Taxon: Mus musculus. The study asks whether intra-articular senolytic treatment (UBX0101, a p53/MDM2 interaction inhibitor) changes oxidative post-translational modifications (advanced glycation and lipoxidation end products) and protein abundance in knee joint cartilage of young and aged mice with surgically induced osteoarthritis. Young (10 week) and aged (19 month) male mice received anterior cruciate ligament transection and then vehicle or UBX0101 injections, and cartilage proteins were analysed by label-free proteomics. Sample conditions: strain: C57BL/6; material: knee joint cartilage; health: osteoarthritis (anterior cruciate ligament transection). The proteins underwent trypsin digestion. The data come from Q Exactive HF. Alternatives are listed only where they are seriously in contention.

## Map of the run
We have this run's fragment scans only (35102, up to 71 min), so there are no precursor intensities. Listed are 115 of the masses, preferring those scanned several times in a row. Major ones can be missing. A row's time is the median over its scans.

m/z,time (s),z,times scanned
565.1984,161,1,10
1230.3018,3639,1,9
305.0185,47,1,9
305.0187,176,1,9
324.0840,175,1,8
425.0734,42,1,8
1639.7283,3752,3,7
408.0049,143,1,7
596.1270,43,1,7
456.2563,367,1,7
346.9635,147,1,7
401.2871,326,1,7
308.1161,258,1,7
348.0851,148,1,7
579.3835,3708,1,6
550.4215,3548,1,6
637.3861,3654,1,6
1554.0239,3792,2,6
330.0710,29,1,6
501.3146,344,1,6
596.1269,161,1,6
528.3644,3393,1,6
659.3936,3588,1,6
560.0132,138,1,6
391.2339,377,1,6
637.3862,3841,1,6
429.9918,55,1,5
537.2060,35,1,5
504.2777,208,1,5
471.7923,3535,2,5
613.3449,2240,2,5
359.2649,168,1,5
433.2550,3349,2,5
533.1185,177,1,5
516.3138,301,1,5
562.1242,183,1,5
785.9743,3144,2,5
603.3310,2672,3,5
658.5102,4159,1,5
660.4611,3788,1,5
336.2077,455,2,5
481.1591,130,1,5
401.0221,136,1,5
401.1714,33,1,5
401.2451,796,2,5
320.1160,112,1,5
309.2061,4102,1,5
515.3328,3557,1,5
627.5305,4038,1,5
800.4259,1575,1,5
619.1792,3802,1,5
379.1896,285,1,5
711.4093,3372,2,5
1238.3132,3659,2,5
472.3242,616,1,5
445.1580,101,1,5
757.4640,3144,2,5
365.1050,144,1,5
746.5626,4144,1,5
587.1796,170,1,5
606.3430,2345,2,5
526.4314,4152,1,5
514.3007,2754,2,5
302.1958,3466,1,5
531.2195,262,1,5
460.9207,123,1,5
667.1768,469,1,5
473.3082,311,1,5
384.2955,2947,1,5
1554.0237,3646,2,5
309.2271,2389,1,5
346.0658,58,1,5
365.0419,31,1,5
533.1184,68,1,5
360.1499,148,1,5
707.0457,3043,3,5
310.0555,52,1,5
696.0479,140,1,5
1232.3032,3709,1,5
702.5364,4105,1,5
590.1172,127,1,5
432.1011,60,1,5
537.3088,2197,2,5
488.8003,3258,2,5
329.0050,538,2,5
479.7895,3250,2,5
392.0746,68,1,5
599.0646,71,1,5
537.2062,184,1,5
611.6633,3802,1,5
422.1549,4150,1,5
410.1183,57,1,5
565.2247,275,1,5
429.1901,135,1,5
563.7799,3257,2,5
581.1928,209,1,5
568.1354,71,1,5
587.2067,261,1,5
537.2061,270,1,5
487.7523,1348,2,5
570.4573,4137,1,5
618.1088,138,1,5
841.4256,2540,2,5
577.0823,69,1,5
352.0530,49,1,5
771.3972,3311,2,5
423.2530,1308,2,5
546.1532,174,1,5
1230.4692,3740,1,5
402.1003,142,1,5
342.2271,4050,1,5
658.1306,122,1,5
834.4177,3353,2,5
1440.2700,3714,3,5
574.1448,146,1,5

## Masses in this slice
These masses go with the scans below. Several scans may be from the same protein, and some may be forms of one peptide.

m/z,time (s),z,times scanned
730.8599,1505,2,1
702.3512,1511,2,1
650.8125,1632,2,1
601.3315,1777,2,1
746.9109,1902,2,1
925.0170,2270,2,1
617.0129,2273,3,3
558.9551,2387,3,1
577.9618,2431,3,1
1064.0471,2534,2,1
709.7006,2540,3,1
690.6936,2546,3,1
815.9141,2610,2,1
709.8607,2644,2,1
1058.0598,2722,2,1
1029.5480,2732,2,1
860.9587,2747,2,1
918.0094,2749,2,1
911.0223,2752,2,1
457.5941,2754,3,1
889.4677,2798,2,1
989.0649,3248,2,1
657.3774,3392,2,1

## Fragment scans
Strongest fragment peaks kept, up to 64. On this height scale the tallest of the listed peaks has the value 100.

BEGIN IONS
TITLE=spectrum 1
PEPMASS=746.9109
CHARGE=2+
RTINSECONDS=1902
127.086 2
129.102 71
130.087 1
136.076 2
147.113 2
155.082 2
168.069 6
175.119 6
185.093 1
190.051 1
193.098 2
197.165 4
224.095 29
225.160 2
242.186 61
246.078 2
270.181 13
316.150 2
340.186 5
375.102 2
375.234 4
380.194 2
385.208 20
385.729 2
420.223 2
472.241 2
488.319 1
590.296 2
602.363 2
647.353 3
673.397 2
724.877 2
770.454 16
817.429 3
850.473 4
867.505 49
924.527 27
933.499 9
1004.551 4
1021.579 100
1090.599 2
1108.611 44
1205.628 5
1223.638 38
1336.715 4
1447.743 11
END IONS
Peak identities:
* 175.12 = y1+ +R
* 375.23 = y3+ +TV
* 488.32 = y4+ +I
* 602.36 = y5+ +N
* 673.40 = y6+ +A
* 770.45 = y7+ +P
* 385.73 = y7++
* 867.51 = y8+ +P
* 924.53 = y9+ +G
* 1021.58 = y10+ +P
* 1108.61 = y11+ +S
* 1223.64 = y12+ +D
* 1336.72 = y13+ +L
* 270.18 = b2+ +(cam)-VL
* 385.21 = b3+ +D
* 472.24 = b4+ +S
* 850.47 = y8-NH3+
* 1004.55 = y10-NH3+
* 1090.60 = y11-H2O+
* 1205.63 = y12-H2O+
* 129.10 = a1+
* 242.19 = a2+
* 127.09 = int. PG-CO
* 155.08 = int. PG
* 185.09 = int. SP
* 316.15 = int. LDS
* 380.19 = int. PPAN
* 420.22 = int. PGPPA
First choice: (cam)-VLDSPGPPANITVR - moderate
Source protein: Titin (Ttn, A2ASS6), if the peptide is right

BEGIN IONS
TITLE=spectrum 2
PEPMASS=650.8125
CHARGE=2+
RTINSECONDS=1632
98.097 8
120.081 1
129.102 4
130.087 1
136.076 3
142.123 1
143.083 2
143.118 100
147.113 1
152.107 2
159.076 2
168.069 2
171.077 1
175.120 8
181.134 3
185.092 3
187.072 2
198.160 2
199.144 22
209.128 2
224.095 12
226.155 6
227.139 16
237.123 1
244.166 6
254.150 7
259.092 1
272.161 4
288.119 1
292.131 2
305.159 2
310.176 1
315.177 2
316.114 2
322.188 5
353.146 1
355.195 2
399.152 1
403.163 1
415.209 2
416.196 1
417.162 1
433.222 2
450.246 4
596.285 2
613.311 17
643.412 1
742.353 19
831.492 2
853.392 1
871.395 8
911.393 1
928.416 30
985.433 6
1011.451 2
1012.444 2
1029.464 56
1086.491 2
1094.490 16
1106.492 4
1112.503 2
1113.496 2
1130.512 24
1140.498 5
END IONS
Peak identities: none made
First choice: no confident match

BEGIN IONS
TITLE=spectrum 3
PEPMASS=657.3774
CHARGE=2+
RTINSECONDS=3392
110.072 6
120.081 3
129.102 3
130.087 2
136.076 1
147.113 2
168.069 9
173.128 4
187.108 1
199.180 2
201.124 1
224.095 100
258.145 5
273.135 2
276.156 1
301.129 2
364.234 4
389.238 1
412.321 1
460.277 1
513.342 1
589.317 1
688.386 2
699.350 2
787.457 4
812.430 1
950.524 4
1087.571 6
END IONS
Peak identities:
* 147.11 = y1+ +K
* 276.16 = y2+ +E
* 389.24 = y3+ +L
* 460.28 = y4+ +A
* 589.32 = y5+ +E
* 688.39 = y6+ +V
* 787.46 = y7+ +V
* 950.52 = y8+ +Y
* 1087.57 = y9+ +H
* 364.23 = b3+ +IIH
* 129.10 = y1-H2O+
* 130.09 = y1-NH3+
* 258.15 = y2-H2O+
* 199.18 = a2+
* 110.07 = immonium H
* 136.08 = immonium Y
First choice: IIHYVVEALEK - very high
Source protein: Titin (Ttn, A2ASS6)

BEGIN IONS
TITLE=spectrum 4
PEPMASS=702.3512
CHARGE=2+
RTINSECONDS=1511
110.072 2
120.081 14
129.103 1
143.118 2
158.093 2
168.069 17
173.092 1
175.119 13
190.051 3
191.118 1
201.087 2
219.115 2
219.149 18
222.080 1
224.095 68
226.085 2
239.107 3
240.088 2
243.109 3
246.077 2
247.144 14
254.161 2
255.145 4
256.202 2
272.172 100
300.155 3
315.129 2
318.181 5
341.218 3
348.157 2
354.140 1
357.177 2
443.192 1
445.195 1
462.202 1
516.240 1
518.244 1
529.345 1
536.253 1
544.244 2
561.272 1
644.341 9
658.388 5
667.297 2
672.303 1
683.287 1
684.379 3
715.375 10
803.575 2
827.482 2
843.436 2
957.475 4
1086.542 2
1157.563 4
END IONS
Peak identities:
* 175.12 = y1+ +R
* 272.17 = y2+ +P
* 644.34 = y6+
* 715.38 = y7+ +A
* 843.44 = y8+ +Q
* 957.48 = y9+ +N
* 1157.56 = y11+ +AE
* 247.14 = b2+ +VF
* 318.18 = b3+ +A
* 561.27 = b5+ +EN
* 158.09 = y1-NH3+
* 254.16 = y2-H2O+
* 255.15 = y2-NH3+
* 544.24 = b5-NH3+
* 672.30 = b6-NH3+
* 219.15 = a2+
* 173.09 = int. AE-CO
* 191.12 = int. FA-CO
* 201.09 = int. AE
* 219.12 = int. FA
* 243.11 = int. NQ
* 315.13 = int. AEN
* 348.16 = int. FAE
* 443.19 = int. AENQ
* 462.20 = int. FAEN
* 120.08 = immonium F
First choice: VFAENQAGLSDPR - very high
Source protein: Titin (Ttn, A2ASS6)

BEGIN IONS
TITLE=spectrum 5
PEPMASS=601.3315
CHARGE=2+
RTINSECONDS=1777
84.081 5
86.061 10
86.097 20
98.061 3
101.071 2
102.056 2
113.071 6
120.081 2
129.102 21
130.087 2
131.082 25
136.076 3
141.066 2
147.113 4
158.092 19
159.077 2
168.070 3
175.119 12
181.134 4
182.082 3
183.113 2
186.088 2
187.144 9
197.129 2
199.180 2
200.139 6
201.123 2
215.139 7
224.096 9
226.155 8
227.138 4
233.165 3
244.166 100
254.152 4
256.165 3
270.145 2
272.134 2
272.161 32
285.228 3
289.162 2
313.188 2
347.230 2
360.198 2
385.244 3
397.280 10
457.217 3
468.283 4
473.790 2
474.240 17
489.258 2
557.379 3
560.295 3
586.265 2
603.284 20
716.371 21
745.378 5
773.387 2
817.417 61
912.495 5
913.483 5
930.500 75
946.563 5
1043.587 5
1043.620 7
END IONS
Peak identities:
* 175.12 = y1+ +R
* 289.16 = y2+ +N
* 360.20 = y3+ +A
* 474.24 = y4+ +N
* 603.28 = y5+ +E
* 716.37 = y6+ +I
* 817.42 = y7+ +T
* 930.50 = y8+ +L
* 1043.59 = y9+ +L
* 159.08 = b1+ +(cam)-T
* 272.16 = b2+ +L
* 385.24 = b3+ +L
* 158.09 = y1-NH3+
* 272.13 = y2-NH3+
* 457.22 = y4-NH3+
* 586.27 = y5-NH3+
* 912.50 = y8-H2O+
* 254.15 = b2-H2O+
* 468.28 = b4-H2O+
* 131.08 = a1+
* 244.17 = a2+
* 186.09 = int. NA
* 187.14 = int. LT-CO
* 197.13 = int. LT-H2O
* 215.14 = int. LT
* 86.10 = immonium L/I
* 102.06 = immonium E
First choice: (cam)-TLLTIENANR - high
Source protein: Titin (Ttn, A2ASS6)

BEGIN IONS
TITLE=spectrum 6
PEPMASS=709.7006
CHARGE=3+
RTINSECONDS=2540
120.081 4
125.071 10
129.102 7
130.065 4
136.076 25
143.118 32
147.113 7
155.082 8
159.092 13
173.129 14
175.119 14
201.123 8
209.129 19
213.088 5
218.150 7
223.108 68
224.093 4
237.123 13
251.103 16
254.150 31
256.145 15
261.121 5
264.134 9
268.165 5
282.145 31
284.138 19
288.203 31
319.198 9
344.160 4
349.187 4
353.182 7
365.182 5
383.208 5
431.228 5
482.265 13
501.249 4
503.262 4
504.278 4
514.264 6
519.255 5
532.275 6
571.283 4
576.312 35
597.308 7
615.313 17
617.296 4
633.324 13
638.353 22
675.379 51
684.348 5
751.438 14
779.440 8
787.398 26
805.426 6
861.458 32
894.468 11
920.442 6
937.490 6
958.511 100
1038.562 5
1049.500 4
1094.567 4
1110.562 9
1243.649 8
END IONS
Peak identities:
* 175.12 = y1+ +R
* 576.31 = y5+
* 675.38 = y6+ +V
* 861.46 = y7+ +W
* 958.51 = y8+ +P
* 1243.65 = y11+ +PST
* 268.17 = b2+ +(cam)-LP
* 431.23 = b3+ +Y
* 532.28 = b4+ +T
* 633.32 = b5+ +T
* 787.40 = b7+ +PG
* 514.26 = b4-H2O+
* 615.31 = b5-H2O+
* 143.12 = a1+
* 504.28 = a4+
* 155.08 = int. PG
* 173.13 = int. VT-CO
* 201.12 = int. VT
* 256.15 = int. PW-CO
* 261.12 = int. PY
* 264.13 = int. PPS-H2O
* 282.15 = int. PPS
* 284.14 = int. PW
* 349.19 = int. PGPP
* 353.18 = int. TPGP
* 383.21 = int. PWV
* 617.30 = int. PYTTPG
* 136.08 = immonium Y
* 159.09 = immonium W
First choice: (cam)-LPYTTPGPPSTPWVSNVTR - moderate
Source protein: Titin (Ttn, A2ASS6), if the peptide is right

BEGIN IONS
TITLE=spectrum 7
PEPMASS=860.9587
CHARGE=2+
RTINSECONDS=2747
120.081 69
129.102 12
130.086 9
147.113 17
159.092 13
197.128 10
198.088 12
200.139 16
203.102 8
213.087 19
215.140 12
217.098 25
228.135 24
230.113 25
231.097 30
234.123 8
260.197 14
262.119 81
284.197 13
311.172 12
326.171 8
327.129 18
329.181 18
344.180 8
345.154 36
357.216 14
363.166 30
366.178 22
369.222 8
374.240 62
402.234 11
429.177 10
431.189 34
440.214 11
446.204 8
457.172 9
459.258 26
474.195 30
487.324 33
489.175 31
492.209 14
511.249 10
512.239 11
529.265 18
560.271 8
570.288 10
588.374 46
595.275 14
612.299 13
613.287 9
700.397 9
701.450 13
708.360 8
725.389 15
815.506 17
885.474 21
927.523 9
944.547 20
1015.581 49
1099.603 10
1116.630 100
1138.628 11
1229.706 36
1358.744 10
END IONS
Peak identities:
* 147.11 = y1+ +K
* 260.20 = y2+ +L
* 374.24 = y3+ +N
* 487.32 = y4+ +I
* 588.37 = y5+ +T
* 701.45 = y6+ +L
* 815.51 = y7+ +N
* 944.55 = y8+ +E
* 1015.58 = y9+ +A
* 1116.63 = y10+ +T
* 1229.71 = y11+ +I
* 1358.74 = y12+ +E
* 262.12 = b2+ +FN
* 363.17 = b3+ +T
* 492.21 = b4+ +E
* 129.10 = y1-H2O+
* 130.09 = y1-NH3+
* 357.22 = y3-NH3+
* 927.52 = y8-NH3+
* 1099.60 = y10-NH3+
* 345.15 = b3-H2O+
* 474.20 = b4-H2O+
* 234.12 = a2+
* 197.13 = int. IT-H2O
* 200.14 = int. NL-CO
* 203.10 = int. TE-CO
* 213.09 = int. TE-H2O
* 215.14 = int. IT
* 228.14 = int. NL
* 231.10 = int. TE
* 311.17 = int. NLT-H2O
* 326.17 = int. TEI-H2O
* 329.18 = int. NLT
* 344.18 = int. TEI
* 120.08 = immonium F
First choice: FNTEITAENLTINLK - very high
Source protein: Titin (Ttn, A2ASS6)

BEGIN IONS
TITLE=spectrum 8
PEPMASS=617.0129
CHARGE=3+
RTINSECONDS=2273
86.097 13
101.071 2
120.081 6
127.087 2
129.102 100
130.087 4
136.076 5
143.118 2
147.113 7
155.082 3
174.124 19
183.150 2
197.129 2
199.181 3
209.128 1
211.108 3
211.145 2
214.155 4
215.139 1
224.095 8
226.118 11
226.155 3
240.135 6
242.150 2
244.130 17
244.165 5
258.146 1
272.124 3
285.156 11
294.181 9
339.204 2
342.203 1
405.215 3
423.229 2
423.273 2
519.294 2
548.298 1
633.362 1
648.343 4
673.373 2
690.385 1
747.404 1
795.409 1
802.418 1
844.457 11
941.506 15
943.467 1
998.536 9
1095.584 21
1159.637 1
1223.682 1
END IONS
Peak identities:
* 147.11 = y1+ +K
* 294.18 = y2+ +F
* 423.23 = y3+ +E
* 633.36 = y5+ +PI
* 690.39 = y6+ +G
* 747.40 = y7+ +G
* 844.46 = y8+ +P
* 941.51 = y9+ +P
* 998.54 = y10+ +G
* 1095.58 = y11+ +P
* 548.30 = y11++
* 1223.68 = y12+ +K
* 285.16 = b2+ +(cam)-VQ
* 1159.64 = b11+
* 130.09 = y1-NH3+
* 405.22 = y3-H2O+
* 129.10 = a1+
* 127.09 = int. PG-CO
* 155.08 = int. PG
* 183.15 = int. PI-CO
* 211.15 = int. PI
* 214.16 = int. QI-CO
* 226.16 = int. KP
* 242.15 = int. QI
* 244.13 = int. DK
* 342.20 = int. ILD
* 519.29 = int. PPGGPI
* 86.10 = immonium L/I
* 101.07 = immonium Q
* 120.08 = immonium F
First choice: (cam)-VQILDKPGPPGGPIEFK - moderate
Source protein: Titin (Ttn, A2ASS6), if the peptide is right

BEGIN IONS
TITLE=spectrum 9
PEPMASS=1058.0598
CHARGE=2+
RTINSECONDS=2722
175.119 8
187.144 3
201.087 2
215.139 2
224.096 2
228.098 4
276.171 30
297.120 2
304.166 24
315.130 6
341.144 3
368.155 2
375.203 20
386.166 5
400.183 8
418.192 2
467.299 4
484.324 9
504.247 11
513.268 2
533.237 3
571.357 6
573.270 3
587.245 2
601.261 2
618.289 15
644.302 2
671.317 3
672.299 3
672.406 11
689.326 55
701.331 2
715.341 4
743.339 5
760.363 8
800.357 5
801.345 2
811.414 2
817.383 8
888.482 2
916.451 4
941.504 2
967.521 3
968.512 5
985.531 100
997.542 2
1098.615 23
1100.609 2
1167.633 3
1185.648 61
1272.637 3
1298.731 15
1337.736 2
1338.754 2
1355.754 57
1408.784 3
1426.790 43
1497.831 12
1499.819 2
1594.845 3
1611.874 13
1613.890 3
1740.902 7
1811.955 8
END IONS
Peak identities:
* 175.12 = y1+ +R
* 484.32 = y4+ +PLV
* 571.36 = y5+ +S
* 672.41 = y6+ +T
* 888.48 = y8+ +SE
* 985.53 = y9+ +P
* 1098.62 = y10+ +L
* 1185.65 = y11+ +S
* 1298.73 = y12+ +L
* 1355.75 = y13+ +G
* 1426.79 = y14+ +A
* 1497.83 = y15+ +A
* 1611.87 = y16+ +N
* 1740.90 = y17+ +E
* 1811.96 = y18+ +A
* 304.17 = b2+ +(cam)-VF
* 375.20 = b3+ +A
* 504.25 = b4+ +E
* 618.29 = b5+ +N
* 689.33 = b6+ +A
* 760.36 = b7+ +A
* 817.38 = b8+ +G
* 467.30 = y4-NH3+
* 967.52 = y9-H2O+
* 968.51 = y9-NH3+
* 1167.63 = y11-H2O+
* 1337.74 = y13-H2O+
* 1408.78 = y14-H2O+
* 1594.85 = y16-NH3+
* 601.26 = b5-NH3+
* 671.32 = b6-H2O+
* 672.30 = b6-NH3+
* 743.34 = b7-NH3+
* 800.36 = b8-NH3+
* 276.17 = a2+
* 201.09 = int. AE
* 297.12 = int. AEN-H2O
* 315.13 = int. AEN
* 386.17 = int. AENA
First choice: (cam)-VFAENAAGLSLPSETSPLVR - low
Source protein: Titin (Ttn, A2ASS6), if the peptide is right

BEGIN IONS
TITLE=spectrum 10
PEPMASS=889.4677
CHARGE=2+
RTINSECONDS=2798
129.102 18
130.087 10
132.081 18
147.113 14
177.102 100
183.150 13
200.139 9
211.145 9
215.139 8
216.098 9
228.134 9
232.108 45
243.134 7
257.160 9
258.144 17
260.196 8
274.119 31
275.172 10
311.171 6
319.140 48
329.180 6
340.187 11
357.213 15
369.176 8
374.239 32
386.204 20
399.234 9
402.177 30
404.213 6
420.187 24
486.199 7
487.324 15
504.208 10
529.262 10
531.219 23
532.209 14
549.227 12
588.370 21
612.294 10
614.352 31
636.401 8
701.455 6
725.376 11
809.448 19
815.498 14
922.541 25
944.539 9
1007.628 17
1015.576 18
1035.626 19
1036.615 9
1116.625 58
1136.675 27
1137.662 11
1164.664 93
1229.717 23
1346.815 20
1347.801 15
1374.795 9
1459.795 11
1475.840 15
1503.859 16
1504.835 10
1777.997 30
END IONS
Relative to scan 7, this peptide measures about 57.02 Da heavier. The peaks in common include scan 7's y4+, y5+, y6+, y7+, y8+, y9+, y10+ and y11+. Shifted by that mass: that scan's b2+ to 319.14, b3+ to 420.19, b4+ to 549.23.
Peak identities:
* 147.11 = y1+ +K
* 260.20 = y2+ +L
* 374.24 = y3+ +N
* 487.32 = y4+ +I
* 588.37 = y5+ +T
* 701.46 = y6+ +L
* 815.50 = y7+ +N
* 944.54 = y8+ +E
* 1015.58 = y9+ +A
* 1116.63 = y10+ +T
* 1229.72 = y11+ +I
* 1459.80 = y13+ +TE
* 319.14 = b2+ +(cam)-FN
* 420.19 = b3+ +T
* 549.23 = b4+ +E
* 129.10 = y1-H2O+
* 130.09 = y1-NH3+
* 357.21 = y3-NH3+
* 402.18 = b3-H2O+
* 531.22 = b4-H2O+
* 532.21 = b4-NH3+
* 177.10 = a1+
* 200.14 = int. NL-CO
* 215.14 = int. IT
* 216.10 = int. NT
* 228.13 = int. NL
* 243.13 = int. EI
* 311.17 = int. NLT-H2O
* 329.18 = int. NLT
First choice: (cam)-FNTEITAENLTINLK - moderate
Source protein: Titin (Ttn, A2ASS6), if the peptide is right

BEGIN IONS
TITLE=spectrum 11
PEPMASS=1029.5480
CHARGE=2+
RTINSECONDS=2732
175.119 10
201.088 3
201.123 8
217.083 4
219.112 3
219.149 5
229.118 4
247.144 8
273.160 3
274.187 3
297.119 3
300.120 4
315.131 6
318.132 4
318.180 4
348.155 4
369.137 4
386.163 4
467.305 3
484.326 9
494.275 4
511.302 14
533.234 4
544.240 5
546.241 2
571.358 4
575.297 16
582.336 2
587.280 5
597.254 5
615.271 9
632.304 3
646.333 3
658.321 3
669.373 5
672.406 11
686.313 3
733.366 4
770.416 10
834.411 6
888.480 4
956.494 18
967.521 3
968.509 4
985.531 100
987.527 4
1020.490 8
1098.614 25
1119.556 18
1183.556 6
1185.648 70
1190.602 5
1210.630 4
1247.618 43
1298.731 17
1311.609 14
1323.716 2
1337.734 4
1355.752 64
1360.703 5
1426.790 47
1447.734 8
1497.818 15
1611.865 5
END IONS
Peak identities:
* 175.12 = y1+ +R
* 274.19 = y2+ +V
* 484.33 = y4+ +PL
* 571.36 = y5+ +S
* 672.41 = y6+ +T
* 888.48 = y8+ +SE
* 985.53 = y9+ +P
* 1098.61 = y10+ +L
* 1185.65 = y11+ +S
* 1298.73 = y12+ +L
* 1355.75 = y13+ +G
* 1426.79 = y14+ +A
* 1497.82 = y15+ +A
* 1611.87 = y16+ +N
* 247.14 = b2+ +VF
* 318.18 = b3+ +A
* 632.30 = b6+ +ENA
* 967.52 = y9-H2O+
* 968.51 = y9-NH3+
* 1337.73 = y13-H2O+
* 669.37 = y13-H2O++
* 544.24 = b5-NH3+
* 615.27 = b6-NH3+
* 686.31 = b7-NH3+
* 219.15 = a2+
* 201.09 = int. AE
* 201.12 = int. LS
* 217.08 = int. SE
* 219.11 = int. FA
* 297.12 = int. AEN-H2O
* 300.12 = int. SET-H2O
* 315.13 = int. AEN
* 318.13 = int. SET
* 348.16 = int. FAE
First choice: VFAENAAGLSLPSETSPLVR - very high
Source protein: Titin (Ttn, A2ASS6)

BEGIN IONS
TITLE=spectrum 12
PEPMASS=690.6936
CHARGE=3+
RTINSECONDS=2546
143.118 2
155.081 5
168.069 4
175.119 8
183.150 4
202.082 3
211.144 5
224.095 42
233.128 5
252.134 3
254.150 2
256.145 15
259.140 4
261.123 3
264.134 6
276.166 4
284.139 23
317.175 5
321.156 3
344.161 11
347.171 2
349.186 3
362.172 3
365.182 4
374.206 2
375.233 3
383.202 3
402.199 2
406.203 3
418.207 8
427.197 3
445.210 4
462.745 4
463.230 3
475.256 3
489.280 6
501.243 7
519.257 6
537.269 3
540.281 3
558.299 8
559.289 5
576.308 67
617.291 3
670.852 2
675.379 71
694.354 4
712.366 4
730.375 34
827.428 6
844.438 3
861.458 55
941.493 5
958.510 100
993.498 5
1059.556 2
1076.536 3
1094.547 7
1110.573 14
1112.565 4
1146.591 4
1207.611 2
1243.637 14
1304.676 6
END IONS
Peak identities:
* 175.12 = y1+ +R
* 276.17 = y2+ +T
* 375.23 = y3+ +V
* 489.28 = y4+ +N
* 675.38 = y6+ +VS
* 861.46 = y7+ +W
* 958.51 = y8+ +P
* 1059.56 = y9+ +T
* 1146.59 = y10+ +S
* 1243.64 = y11+ +P
* 670.85 = y12++ +P
* 211.14 = b2+ +LP
* 374.21 = b3+ +Y
* 475.26 = b4+ +T
* 576.31 = b5+ +T
* 730.38 = b7+ +PG
* 827.43 = b8+ +P
* 1112.57 = b11+ +PST
* 259.14 = y2-NH3+
* 559.29 = y5-NH3+
* 844.44 = y7-NH3+
* 941.49 = y8-NH3+
* 558.30 = b5-H2O+
* 712.37 = b7-H2O+
* 993.50 = b10-H2O+
* 1094.55 = b11-H2O+
* 183.15 = a2+
* 155.08 = int. PG
* 202.08 = int. SN
* 233.13 = int. PY-CO
* 252.13 = int. PGP
* 256.15 = int. PW-CO
* 261.12 = int. PY
* 284.14 = int. PW
* 344.16 = int. PYT-H2O
* 349.19 = int. PGPP
* 362.17 = int. PYT
* 402.20 = int. SNVT
* 537.27 = int. PGPPST
* 617.29 = int. PYTTPG
First choice: LPYTTPGPPSTPWVSNVTR - very high
Source protein: Titin (Ttn, A2ASS6)

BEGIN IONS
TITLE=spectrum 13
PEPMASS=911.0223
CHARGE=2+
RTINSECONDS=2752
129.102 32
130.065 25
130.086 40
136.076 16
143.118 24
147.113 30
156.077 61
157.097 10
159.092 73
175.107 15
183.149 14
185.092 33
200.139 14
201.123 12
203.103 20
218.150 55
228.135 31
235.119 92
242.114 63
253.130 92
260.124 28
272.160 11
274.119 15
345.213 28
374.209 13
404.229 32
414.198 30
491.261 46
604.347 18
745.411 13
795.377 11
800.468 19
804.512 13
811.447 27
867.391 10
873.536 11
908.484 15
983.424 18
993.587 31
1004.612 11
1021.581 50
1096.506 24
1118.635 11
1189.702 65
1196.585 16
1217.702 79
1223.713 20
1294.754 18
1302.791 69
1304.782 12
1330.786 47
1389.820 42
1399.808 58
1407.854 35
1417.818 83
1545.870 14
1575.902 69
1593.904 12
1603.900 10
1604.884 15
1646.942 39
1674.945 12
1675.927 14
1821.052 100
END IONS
Peak identities:
* 147.11 = y1+ +K
* 218.15 = y2+ +A
* 404.23 = y3+ +W
* 491.26 = y4+ +S
* 604.35 = y5+ +I
* 800.47 = y7+ +PV
* 1294.75 = y12+
* 1407.85 = y13+ +I
* 1593.90 = y15+ +AD
* 228.14 = b2+ +IN
* 414.20 = b4+ +AD
* 811.45 = b8+
* 1021.58 = b10+ +PL
* 1118.64 = b11+ +P
* 1217.70 = b12+ +V
* 1330.79 = b13+ +I
* 1417.82 = b14+ +S
* 1603.90 = b15+ +W
* 1674.95 = b16+ +A
* 129.10 = y1-H2O+
* 130.09 = y1-NH3+
* 201.12 = y2-NH3+
* 993.59 = y9-NH3+
* 1575.90 = y15-H2O+
* 1399.81 = b14-H2O+
* 200.14 = a2+
* 1189.70 = a12+
* 1302.79 = a13+
* 1389.82 = a14+
* 1646.94 = a16+
* 1821.05 = prec+
* 274.12 = int. SW
* 159.09 = immonium W
First choice: INADIAGRPLPVISWAK - very high
Source protein: Titin (Ttn, A2ASS6)

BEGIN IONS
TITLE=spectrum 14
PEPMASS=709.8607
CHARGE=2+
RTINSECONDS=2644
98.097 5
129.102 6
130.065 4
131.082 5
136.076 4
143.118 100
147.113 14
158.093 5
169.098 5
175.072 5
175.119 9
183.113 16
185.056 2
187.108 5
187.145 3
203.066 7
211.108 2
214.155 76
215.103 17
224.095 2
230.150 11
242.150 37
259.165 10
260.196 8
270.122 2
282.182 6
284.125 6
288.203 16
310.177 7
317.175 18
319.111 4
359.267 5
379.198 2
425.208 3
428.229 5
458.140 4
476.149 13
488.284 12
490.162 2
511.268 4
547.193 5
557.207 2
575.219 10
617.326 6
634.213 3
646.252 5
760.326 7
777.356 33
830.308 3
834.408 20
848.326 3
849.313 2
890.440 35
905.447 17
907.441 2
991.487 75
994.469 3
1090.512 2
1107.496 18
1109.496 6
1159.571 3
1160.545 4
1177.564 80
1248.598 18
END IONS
Peak identities:
* 175.12 = y1+ +R
* 288.20 = y2+ +L
* 488.28 = y4+ +AE
* 617.33 = y5+ +E
* 777.36 = y6+ +C(cam)
* 890.44 = y7+ +I
* 991.49 = y8+ +T
* 1177.56 = y9+ +W
* 1248.60 = y10+ +A
* 242.15 = b2+ +(cam)-LA
* 428.23 = b3+ +W
* 158.09 = y1-NH3+
* 760.33 = y6-NH3+
* 1160.55 = y9-NH3+
* 511.27 = b4-H2O+
* 143.12 = a1+
* 214.16 = a2+
* 490.16 = int. C(cam)EAE
First choice: (cam)-LAWTIC(cam)EAELR - moderate
Source protein: Titin (Ttn, A2ASS6), if the peptide is right

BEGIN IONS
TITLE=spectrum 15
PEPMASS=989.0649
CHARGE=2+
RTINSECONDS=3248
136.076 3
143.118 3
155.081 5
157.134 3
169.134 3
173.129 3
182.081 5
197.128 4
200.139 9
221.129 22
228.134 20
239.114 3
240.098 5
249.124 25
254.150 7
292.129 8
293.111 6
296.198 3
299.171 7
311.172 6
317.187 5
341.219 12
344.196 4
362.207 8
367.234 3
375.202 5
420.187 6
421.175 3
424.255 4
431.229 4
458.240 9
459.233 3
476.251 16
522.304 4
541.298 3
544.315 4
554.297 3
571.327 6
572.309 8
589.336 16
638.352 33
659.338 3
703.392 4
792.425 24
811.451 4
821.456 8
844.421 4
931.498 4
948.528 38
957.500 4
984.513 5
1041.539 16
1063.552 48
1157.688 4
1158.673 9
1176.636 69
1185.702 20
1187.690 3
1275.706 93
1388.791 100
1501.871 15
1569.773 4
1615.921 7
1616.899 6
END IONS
Peak identities:
* 541.30 = y6+
* 638.35 = y7+ +P
* 792.43 = y9+ +PG
* 948.53 = y10+ +R
* 1063.55 = y11+ +D
* 1176.64 = y12+ +L
* 1275.71 = y13+ +V
* 1388.79 = y14+ +I
* 1501.87 = y15+ +I
* 1615.92 = y16+ +N
* 249.12 = b2+ +TF
* 362.21 = b3+ +I
* 476.25 = b4+ +N
* 589.34 = b5+ +I
* 1185.70 = b10+
* 931.50 = y10-NH3+
* 344.20 = b3-H2O+
* 458.24 = b4-H2O+
* 571.33 = b5-H2O+
* 572.31 = b5-NH3+
* 221.13 = a2+
* 155.08 = int. PG
* 169.13 = int. PV-CO
* 197.13 = int. PV
* 200.14 = int. IN-CO
* 228.13 = int. IN
* 254.15 = int. GPV
* 341.22 = int. INI
* 375.20 = int. FIN
First choice: TFINIIVLDRPGPPTGPVA - very high
Source protein: Titin (Ttn, A2ASS6)

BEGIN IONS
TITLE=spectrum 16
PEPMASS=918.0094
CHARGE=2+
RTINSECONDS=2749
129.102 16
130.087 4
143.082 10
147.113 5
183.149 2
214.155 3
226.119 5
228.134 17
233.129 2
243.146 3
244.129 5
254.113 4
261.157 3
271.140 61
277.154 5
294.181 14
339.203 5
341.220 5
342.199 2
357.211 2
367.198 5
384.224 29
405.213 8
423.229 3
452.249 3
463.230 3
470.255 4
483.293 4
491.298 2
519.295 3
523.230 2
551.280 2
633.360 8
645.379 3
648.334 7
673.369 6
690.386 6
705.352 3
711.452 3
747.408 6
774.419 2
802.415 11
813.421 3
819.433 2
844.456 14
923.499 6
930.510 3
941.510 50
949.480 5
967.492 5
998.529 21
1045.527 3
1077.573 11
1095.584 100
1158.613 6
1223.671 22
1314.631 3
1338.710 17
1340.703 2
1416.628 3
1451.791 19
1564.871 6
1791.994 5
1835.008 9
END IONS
Peak identities:
* 147.11 = y1+ +K
* 294.18 = y2+ +F
* 633.36 = y5+ +PIE
* 690.39 = y6+ +G
* 747.41 = y7+ +G
* 844.46 = y8+ +P
* 941.51 = y9+ +P
* 998.53 = y10+ +G
* 1095.58 = y11+ +P
* 1223.67 = y12+ +K
* 1338.71 = y13+ +D
* 1451.79 = y14+ +L
* 1564.87 = y15+ +I
* 143.08 = b1+ +(carb)-V
* 271.14 = b2+ +Q
* 384.22 = b3+ +I
* 129.10 = y1-H2O+
* 130.09 = y1-NH3+
* 277.15 = y2-NH3+
* 405.21 = y3-H2O+
* 923.50 = y9-H2O+
* 1077.57 = y11-H2O+
* 254.11 = b2-NH3+
* 367.20 = b3-NH3+
* 243.15 = a2+
* 1835.01 = prec+
* 244.13 = int. DK
* 357.21 = int. LDK
* 463.23 = int. PGPPGG
* 519.30 = int. PPGGPI
* 551.28 = int. PGGPIE
First choice: (carb)-VQILDKPGPPGGPIEFK - high
Source protein: Titin (Ttn, A2ASS6)

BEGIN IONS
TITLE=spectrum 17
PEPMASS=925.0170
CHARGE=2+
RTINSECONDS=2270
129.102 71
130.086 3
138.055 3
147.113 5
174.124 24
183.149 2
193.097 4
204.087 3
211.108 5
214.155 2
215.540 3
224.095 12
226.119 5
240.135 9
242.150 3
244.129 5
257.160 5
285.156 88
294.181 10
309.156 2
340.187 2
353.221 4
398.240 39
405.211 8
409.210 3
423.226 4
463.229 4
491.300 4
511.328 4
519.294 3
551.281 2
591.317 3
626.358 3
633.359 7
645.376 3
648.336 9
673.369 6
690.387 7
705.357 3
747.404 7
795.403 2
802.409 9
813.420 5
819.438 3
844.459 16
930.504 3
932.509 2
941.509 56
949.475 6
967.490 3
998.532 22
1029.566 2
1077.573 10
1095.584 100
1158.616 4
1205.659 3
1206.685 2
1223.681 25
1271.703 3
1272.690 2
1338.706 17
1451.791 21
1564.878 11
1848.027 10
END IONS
Against scan 16, this peptide measures about 14.02 Da heavier. Recurring here: that scan's y8+, y9+, y10+, y11+, y12+, y13+, y14+ and y15+. Moved by the same mass: that scan's b2+ to 285.16, b3+ to 398.24.
Peak identities:
* 147.11 = y1+ +K
* 294.18 = y2+ +F
* 423.23 = y3+ +E
* 633.36 = y5+ +PI
* 690.39 = y6+ +G
* 747.40 = y7+ +G
* 844.46 = y8+ +P
* 941.51 = y9+ +P
* 998.53 = y10+ +G
* 1095.58 = y11+ +P
* 1223.68 = y12+ +K
* 1338.71 = y13+ +D
* 1451.79 = y14+ +L
* 1564.88 = y15+ +I
* 285.16 = b2+ +(cam)-VQ
* 398.24 = b3+ +I
* 511.33 = b4+ +L
* 626.36 = b5+ +D
* 130.09 = y1-NH3+
* 405.21 = y3-H2O+
* 1077.57 = y11-H2O+
* 1205.66 = y12-H2O+
* 129.10 = a1+
* 257.16 = a2+
* 214.16 = int. QI-CO
* 242.15 = int. QI
* 244.13 = int. DK
* 309.16 = int. GPPG
* 340.19 = int. PIE
* 463.23 = int. PGPPGG
* 519.29 = int. PPGGPI
* 551.28 = int. PGGPIE
First choice: (cam)-VQILDKPGPPGGPIEFK - moderate
Source protein: Titin (Ttn, A2ASS6), if the peptide is right

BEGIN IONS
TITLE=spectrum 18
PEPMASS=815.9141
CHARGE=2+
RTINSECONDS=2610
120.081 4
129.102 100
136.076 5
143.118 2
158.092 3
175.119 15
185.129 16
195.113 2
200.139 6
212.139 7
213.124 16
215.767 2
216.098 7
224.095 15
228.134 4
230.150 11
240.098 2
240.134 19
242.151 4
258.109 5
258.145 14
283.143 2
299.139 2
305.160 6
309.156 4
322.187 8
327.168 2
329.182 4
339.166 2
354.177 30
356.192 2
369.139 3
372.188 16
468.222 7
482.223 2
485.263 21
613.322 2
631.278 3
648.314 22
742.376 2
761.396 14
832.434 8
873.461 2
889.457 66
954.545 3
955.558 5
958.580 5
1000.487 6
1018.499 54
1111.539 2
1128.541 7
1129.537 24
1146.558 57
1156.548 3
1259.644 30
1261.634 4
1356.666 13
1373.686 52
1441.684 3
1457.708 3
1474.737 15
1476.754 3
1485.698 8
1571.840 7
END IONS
Peak identities:
* 175.12 = y1+ +R
* 322.19 = y2+ +F
* 648.31 = y4+ +YY
* 761.40 = y5+ +I
* 832.43 = y6+ +A
* 889.46 = y7+ +G
* 1018.50 = y8+ +E
* 1259.64 = y10+ +LQ
* 1373.69 = y11+ +N
* 1474.74 = y12+ +T
* 258.15 = b2+ +(cam)-VT
* 372.19 = b3+ +N
* 742.38 = b6+ +LQE
* 158.09 = y1-NH3+
* 305.16 = y2-NH3+
* 468.22 = y3-NH3+
* 1000.49 = y8-H2O+
* 1128.54 = y9-H2O+
* 1356.67 = y11-NH3+
* 1457.71 = y12-NH3+
* 240.13 = b2-H2O+
* 354.18 = b3-H2O+
* 129.10 = a1+
* 230.15 = a2+
* 185.13 = int. AI
* 200.14 = int. NL-CO
* 216.10 = int. TN
* 228.13 = int. NL
* 240.10 = int. QE-H2O
* 242.15 = int. LQ
* 258.11 = int. QE
* 329.18 = int. TNL
* 356.19 = int. NLQ
* 120.08 = immonium F
* 136.08 = immonium Y
First choice: (cam)-VTNLQEGAIYYFR - high
Source protein: Titin (Ttn, A2ASS6)

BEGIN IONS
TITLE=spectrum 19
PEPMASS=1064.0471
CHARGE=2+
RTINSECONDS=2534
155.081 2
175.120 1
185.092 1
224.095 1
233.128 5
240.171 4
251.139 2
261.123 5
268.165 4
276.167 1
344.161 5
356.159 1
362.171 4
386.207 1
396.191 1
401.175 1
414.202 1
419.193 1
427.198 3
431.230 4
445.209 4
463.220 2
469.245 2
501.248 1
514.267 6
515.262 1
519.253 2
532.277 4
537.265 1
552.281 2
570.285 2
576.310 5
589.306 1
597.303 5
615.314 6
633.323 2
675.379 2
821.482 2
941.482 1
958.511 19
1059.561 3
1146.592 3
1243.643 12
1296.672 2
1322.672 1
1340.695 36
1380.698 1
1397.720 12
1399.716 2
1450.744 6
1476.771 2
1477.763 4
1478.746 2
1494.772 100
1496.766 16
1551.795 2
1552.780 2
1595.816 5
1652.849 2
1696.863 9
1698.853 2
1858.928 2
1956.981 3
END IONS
Relative to scan 12, this peptide measures about 57.02 Da heavier. The peaks in common include scan 12's y1+, y2+, y6+, y8+, y9+, y10+ and y11+. Shifted by that mass: scan 12's b2+ to 268.17, b3+ to 431.23, b4+ to 532.28, b5+ to 633.32.
Peak identities:
* 175.12 = y1+ +R
* 276.17 = y2+ +T
* 576.31 = y5+ +SNV
* 675.38 = y6+ +V
* 958.51 = y8+ +PW
* 1059.56 = y9+ +T
* 1146.59 = y10+ +S
* 1243.64 = y11+ +P
* 1340.70 = y12+ +P
* 1397.72 = y13+ +G
* 1494.77 = y14+ +P
* 1595.82 = y15+ +T
* 1696.86 = y16+ +T
* 1956.98 = y18+ +PY
* 268.17 = b2+ +(cam)-LP
* 431.23 = b3+ +Y
* 532.28 = b4+ +T
* 633.32 = b5+ +T
* 1551.80 = b14+
* 941.48 = y8-NH3+
* 1380.70 = y13-NH3+
* 1476.77 = y14-H2O+
* 514.27 = b4-H2O+
* 615.31 = b5-H2O+
* 240.17 = a2+
* 155.08 = int. PG
* 185.09 = int. PS
* 233.13 = int. PY-CO
* 261.12 = int. PY
* 344.16 = int. PYT-H2O
* 362.17 = int. PYT
* 463.22 = int. PYTT
* 537.27 = int. PGPPST
First choice: (cam)-LPYTTPGPPSTPWVSNVTR - moderate
Source protein: Titin (Ttn, A2ASS6), if the peptide is right

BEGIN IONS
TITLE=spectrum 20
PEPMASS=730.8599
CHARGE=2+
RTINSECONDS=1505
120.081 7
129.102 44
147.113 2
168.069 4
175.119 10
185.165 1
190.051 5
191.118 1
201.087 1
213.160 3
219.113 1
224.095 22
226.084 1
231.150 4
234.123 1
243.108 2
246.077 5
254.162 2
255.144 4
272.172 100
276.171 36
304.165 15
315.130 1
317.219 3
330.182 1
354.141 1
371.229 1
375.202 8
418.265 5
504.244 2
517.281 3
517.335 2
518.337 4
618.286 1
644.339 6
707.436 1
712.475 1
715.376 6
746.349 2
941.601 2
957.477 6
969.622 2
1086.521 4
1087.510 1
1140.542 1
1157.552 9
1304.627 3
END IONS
Against scan 4, this peptide measures about 57.02 Da heavier. The peaks in common include scan 4's y1+, y2+, y6+, y7+, y9+ and y11+. Shifted by that mass: scan 4's b2+ to 304.17, b3+ to 375.20, b5+ to 618.29.
Peak identities:
* 175.12 = y1+ +R
* 272.17 = y2+ +P
* 644.34 = y6+
* 715.38 = y7+ +A
* 957.48 = y9+ +NQ
* 1086.52 = y10+ +E
* 1157.55 = y11+ +A
* 1304.63 = y12+ +F
* 304.17 = b2+ +(cam)-VF
* 375.20 = b3+ +A
* 504.24 = b4+ +E
* 618.29 = b5+ +N
* 746.35 = b6+ +Q
* 254.16 = y2-H2O+
* 255.14 = y2-NH3+
* 1140.54 = y11-NH3+
* 129.10 = a1+
* 276.17 = a2+
* 191.12 = int. FA-CO
* 201.09 = int. AE
* 219.11 = int. FA
* 243.11 = int. NQ
* 315.13 = int. AEN
* 120.08 = immonium F
First choice: (cam)-VFAENQAGLSDPR - high
Source protein: Titin (Ttn, A2ASS6)

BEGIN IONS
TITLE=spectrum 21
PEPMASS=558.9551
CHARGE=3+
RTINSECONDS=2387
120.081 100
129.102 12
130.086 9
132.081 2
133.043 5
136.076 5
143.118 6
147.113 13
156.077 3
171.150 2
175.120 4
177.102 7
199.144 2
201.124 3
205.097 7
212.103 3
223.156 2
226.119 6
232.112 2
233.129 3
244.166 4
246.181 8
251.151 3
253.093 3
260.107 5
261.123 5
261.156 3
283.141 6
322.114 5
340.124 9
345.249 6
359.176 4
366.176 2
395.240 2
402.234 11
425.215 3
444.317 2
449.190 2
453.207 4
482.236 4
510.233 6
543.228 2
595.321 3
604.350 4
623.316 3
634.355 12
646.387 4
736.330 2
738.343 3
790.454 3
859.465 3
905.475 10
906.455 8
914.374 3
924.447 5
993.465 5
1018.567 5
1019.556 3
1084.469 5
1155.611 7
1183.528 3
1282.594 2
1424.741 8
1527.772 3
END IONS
Peak identities:
* 147.11 = y1+ +K
* 246.18 = y2+ +V
* 345.25 = y3+ +V
* 444.32 = y4+ +V
* 604.35 = y5+ +C(cam)
* 790.45 = y7+ +SV
* 905.48 = y8+ +D
* 1018.57 = y9+ +I
* 1155.61 = y10+ +H
* 1527.77 = y14+
* 205.10 = b2+ +FG
* 129.10 = y1-H2O+
* 130.09 = y1-NH3+
* 177.10 = a2+
* 171.15 = int. VV-CO
* 199.14 = int. VV
* 201.12 = int. IS
* 223.16 = int. HI-CO
* 232.11 = int. VC(cam)-CO
* 251.15 = int. HI
* 253.09 = int. DH
* 260.11 = int. VC(cam)
* 322.11 = int. SDH-H2O
* 340.12 = int. SDH
* 359.18 = int. VC(cam)V
* 366.18 = int. DHI
* 453.21 = int. ISDH
* 120.08 = immonium F
* 133.04 = immonium C(cam)
First choice: FGISDHIDSVC(cam)VVVK - very high
Source protein: Titin (Ttn, A2ASS6)

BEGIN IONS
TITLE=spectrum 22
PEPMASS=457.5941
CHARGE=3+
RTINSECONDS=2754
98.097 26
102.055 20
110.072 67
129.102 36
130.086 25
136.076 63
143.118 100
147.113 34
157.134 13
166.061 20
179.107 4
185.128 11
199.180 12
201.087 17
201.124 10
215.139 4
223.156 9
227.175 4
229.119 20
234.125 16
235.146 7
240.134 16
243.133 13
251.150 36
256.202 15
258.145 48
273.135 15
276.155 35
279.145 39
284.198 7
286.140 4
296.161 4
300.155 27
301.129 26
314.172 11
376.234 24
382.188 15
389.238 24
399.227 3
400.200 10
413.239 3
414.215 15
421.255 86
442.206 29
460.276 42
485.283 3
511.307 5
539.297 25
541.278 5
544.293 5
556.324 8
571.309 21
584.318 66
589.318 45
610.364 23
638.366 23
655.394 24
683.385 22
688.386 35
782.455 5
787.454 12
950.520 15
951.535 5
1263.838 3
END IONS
Against scan 3, this peptide measures about 57.02 Da heavier. Shared peaks include scan 3's y1+, y2+, y3+, y4+, y5+, y6+, y7+ and y8+. Shifted by that mass: that scan's b3+ to 421.26.
Peak identities:
* 147.11 = y1+ +K
* 276.16 = y2+ +E
* 389.24 = y3+ +L
* 460.28 = y4+ +A
* 589.32 = y5+ +E
* 688.39 = y6+ +V
* 787.45 = y7+ +V
* 950.52 = y8+ +Y
* 544.29 = y9++ +H
* 284.20 = b2+ +(cam)-II
* 421.26 = b3+ +H
* 584.32 = b4+ +Y
* 683.39 = b5+ +V
* 782.46 = b6+ +V
* 129.10 = y1-H2O+
* 130.09 = y1-NH3+
* 258.15 = y2-H2O+
* 571.31 = y5-H2O+
* 143.12 = a1+
* 256.20 = a2+
* 556.32 = a4+
* 655.39 = a5+
* 157.13 = int. AL-CO
* 185.13 = int. AL
* 201.09 = int. EA
* 201.12 = int. VE-CO
* 215.14 = int. LE-CO
* 223.16 = int. IH-CO
* 229.12 = int. VE
* 243.13 = int. LE
* 251.15 = int. IH
* 273.14 = int. HY-CO
* 296.16 = int. EAL-H2O
* 300.16 = int. VEA
* 301.13 = int. HY
* 314.17 = int. EAL
* 399.23 = int. VVEA
* 400.20 = int. HYV
* 413.24 = int. VEAL
* 414.22 = int. IHY
* 102.06 = immonium E
* 110.07 = immonium H
* 136.08 = immonium Y
First choice: (cam)-IIHYVVEALEK - moderate
Source protein: Titin (Ttn, A2ASS6), if the peptide is right

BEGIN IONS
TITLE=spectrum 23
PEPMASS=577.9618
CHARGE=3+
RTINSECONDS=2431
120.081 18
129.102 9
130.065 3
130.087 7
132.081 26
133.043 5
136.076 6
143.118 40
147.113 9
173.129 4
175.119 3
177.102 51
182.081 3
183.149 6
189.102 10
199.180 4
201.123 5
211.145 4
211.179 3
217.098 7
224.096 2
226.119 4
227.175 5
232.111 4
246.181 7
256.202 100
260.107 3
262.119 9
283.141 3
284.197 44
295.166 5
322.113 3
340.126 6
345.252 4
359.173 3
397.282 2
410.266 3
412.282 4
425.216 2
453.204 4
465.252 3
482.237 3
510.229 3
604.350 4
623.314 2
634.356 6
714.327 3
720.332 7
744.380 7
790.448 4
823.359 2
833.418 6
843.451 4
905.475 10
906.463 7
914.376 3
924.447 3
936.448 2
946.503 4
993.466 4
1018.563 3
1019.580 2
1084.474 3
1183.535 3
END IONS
Against scan 21, this peptide measures about 57.02 Da heavier. The peaks in common include that scan's y1+, y2+, y3+, y5+, y7+, y8+ and y9+. Moved by the same mass: scan 21's b2+ to 262.12.
Peak identities:
* 147.11 = y1+ +K
* 246.18 = y2+ +V
* 345.25 = y3+ +V
* 173.13 = y3++
* 604.35 = y5+ +C(cam)V
* 790.45 = y7+ +SV
* 905.48 = y8+ +D
* 1018.56 = y9+ +I
* 262.12 = b2+ +(cam)-FG
* 714.33 = b6+
* 129.10 = y1-H2O+
* 130.09 = y1-NH3+
* 177.10 = a1+
* 322.11 = int. SDH-H2O
* 340.13 = int. SDH
* 359.17 = int. VC(cam)V
* 120.08 = immonium F
* 133.04 = immonium C(cam)
First choice: (cam)-FGISDHIDSVC(cam)VVVK - moderate
Source protein: Titin (Ttn, A2ASS6), if the peptide is right

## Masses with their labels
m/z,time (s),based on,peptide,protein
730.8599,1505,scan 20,(cam)-VFAENQAGLSDPR,Ttn
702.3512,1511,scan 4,VFAENQAGLSDPR,Ttn
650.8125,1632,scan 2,unknown,-
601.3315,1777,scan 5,(cam)-TLLTIENANR,Ttn
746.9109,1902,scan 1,(cam)-VLDSPGPPANITVR (uncertain),"Ttn, if the peptide is right"
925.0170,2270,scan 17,(cam)-VQILDKPGPPGGPIEFK (uncertain),"Ttn, if the peptide is right"
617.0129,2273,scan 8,(cam)-VQILDKPGPPGGPIEFK (uncertain),"Ttn, if the peptide is right"
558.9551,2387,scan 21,FGISDHIDSVC(cam)VVVK,Ttn
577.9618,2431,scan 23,(cam)-FGISDHIDSVC(cam)VVVK (uncertain),"Ttn, if the peptide is right"
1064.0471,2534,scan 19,(cam)-LPYTTPGPPSTPWVSNVTR (uncertain),"Ttn, if the peptide is right"
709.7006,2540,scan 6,(cam)-LPYTTPGPPSTPWVSNVTR (uncertain),"Ttn, if the peptide is right"
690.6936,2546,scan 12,LPYTTPGPPSTPWVSNVTR,Ttn
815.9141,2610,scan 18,(cam)-VTNLQEGAIYYFR,Ttn
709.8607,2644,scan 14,(cam)-LAWTIC(cam)EAELR (uncertain),"Ttn, if the peptide is right"
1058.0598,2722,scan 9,(cam)-VFAENAAGLSLPSETSPLVR (uncertain),"Ttn, if the peptide is right"
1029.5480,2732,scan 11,VFAENAAGLSLPSETSPLVR,Ttn
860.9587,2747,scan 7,FNTEITAENLTINLK,Ttn
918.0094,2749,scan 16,(carb)-VQILDKPGPPGGPIEFK,Ttn
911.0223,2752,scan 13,INADIAGRPLPVISWAK,Ttn
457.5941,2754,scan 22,(cam)-IIHYVVEALEK (uncertain),"Ttn, if the peptide is right"
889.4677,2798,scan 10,(cam)-FNTEITAENLTINLK (uncertain),"Ttn, if the peptide is right"
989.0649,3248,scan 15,TFINIIVLDRPGPPTGPVA,Ttn
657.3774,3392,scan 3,IIHYVVEALEK,Ttn

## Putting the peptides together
- Scans 3, 4, 5, 7, 11, 12, 13, 15, 16, 18, 20 and 21: 11 peptides of Titin (Ttn, A2ASS6). These scans cover residues 27598-27614, 27846-27865, 28029-28038, 28127-28139, 28195-28205, 28236-28248, 28312-28326, 28349-28367, 28439-28472 and 28749-28765 of its 35213 residues. Scans 1, 6, 8, 9, 10, 14, 17, 19, 22 and 23 may belong here too.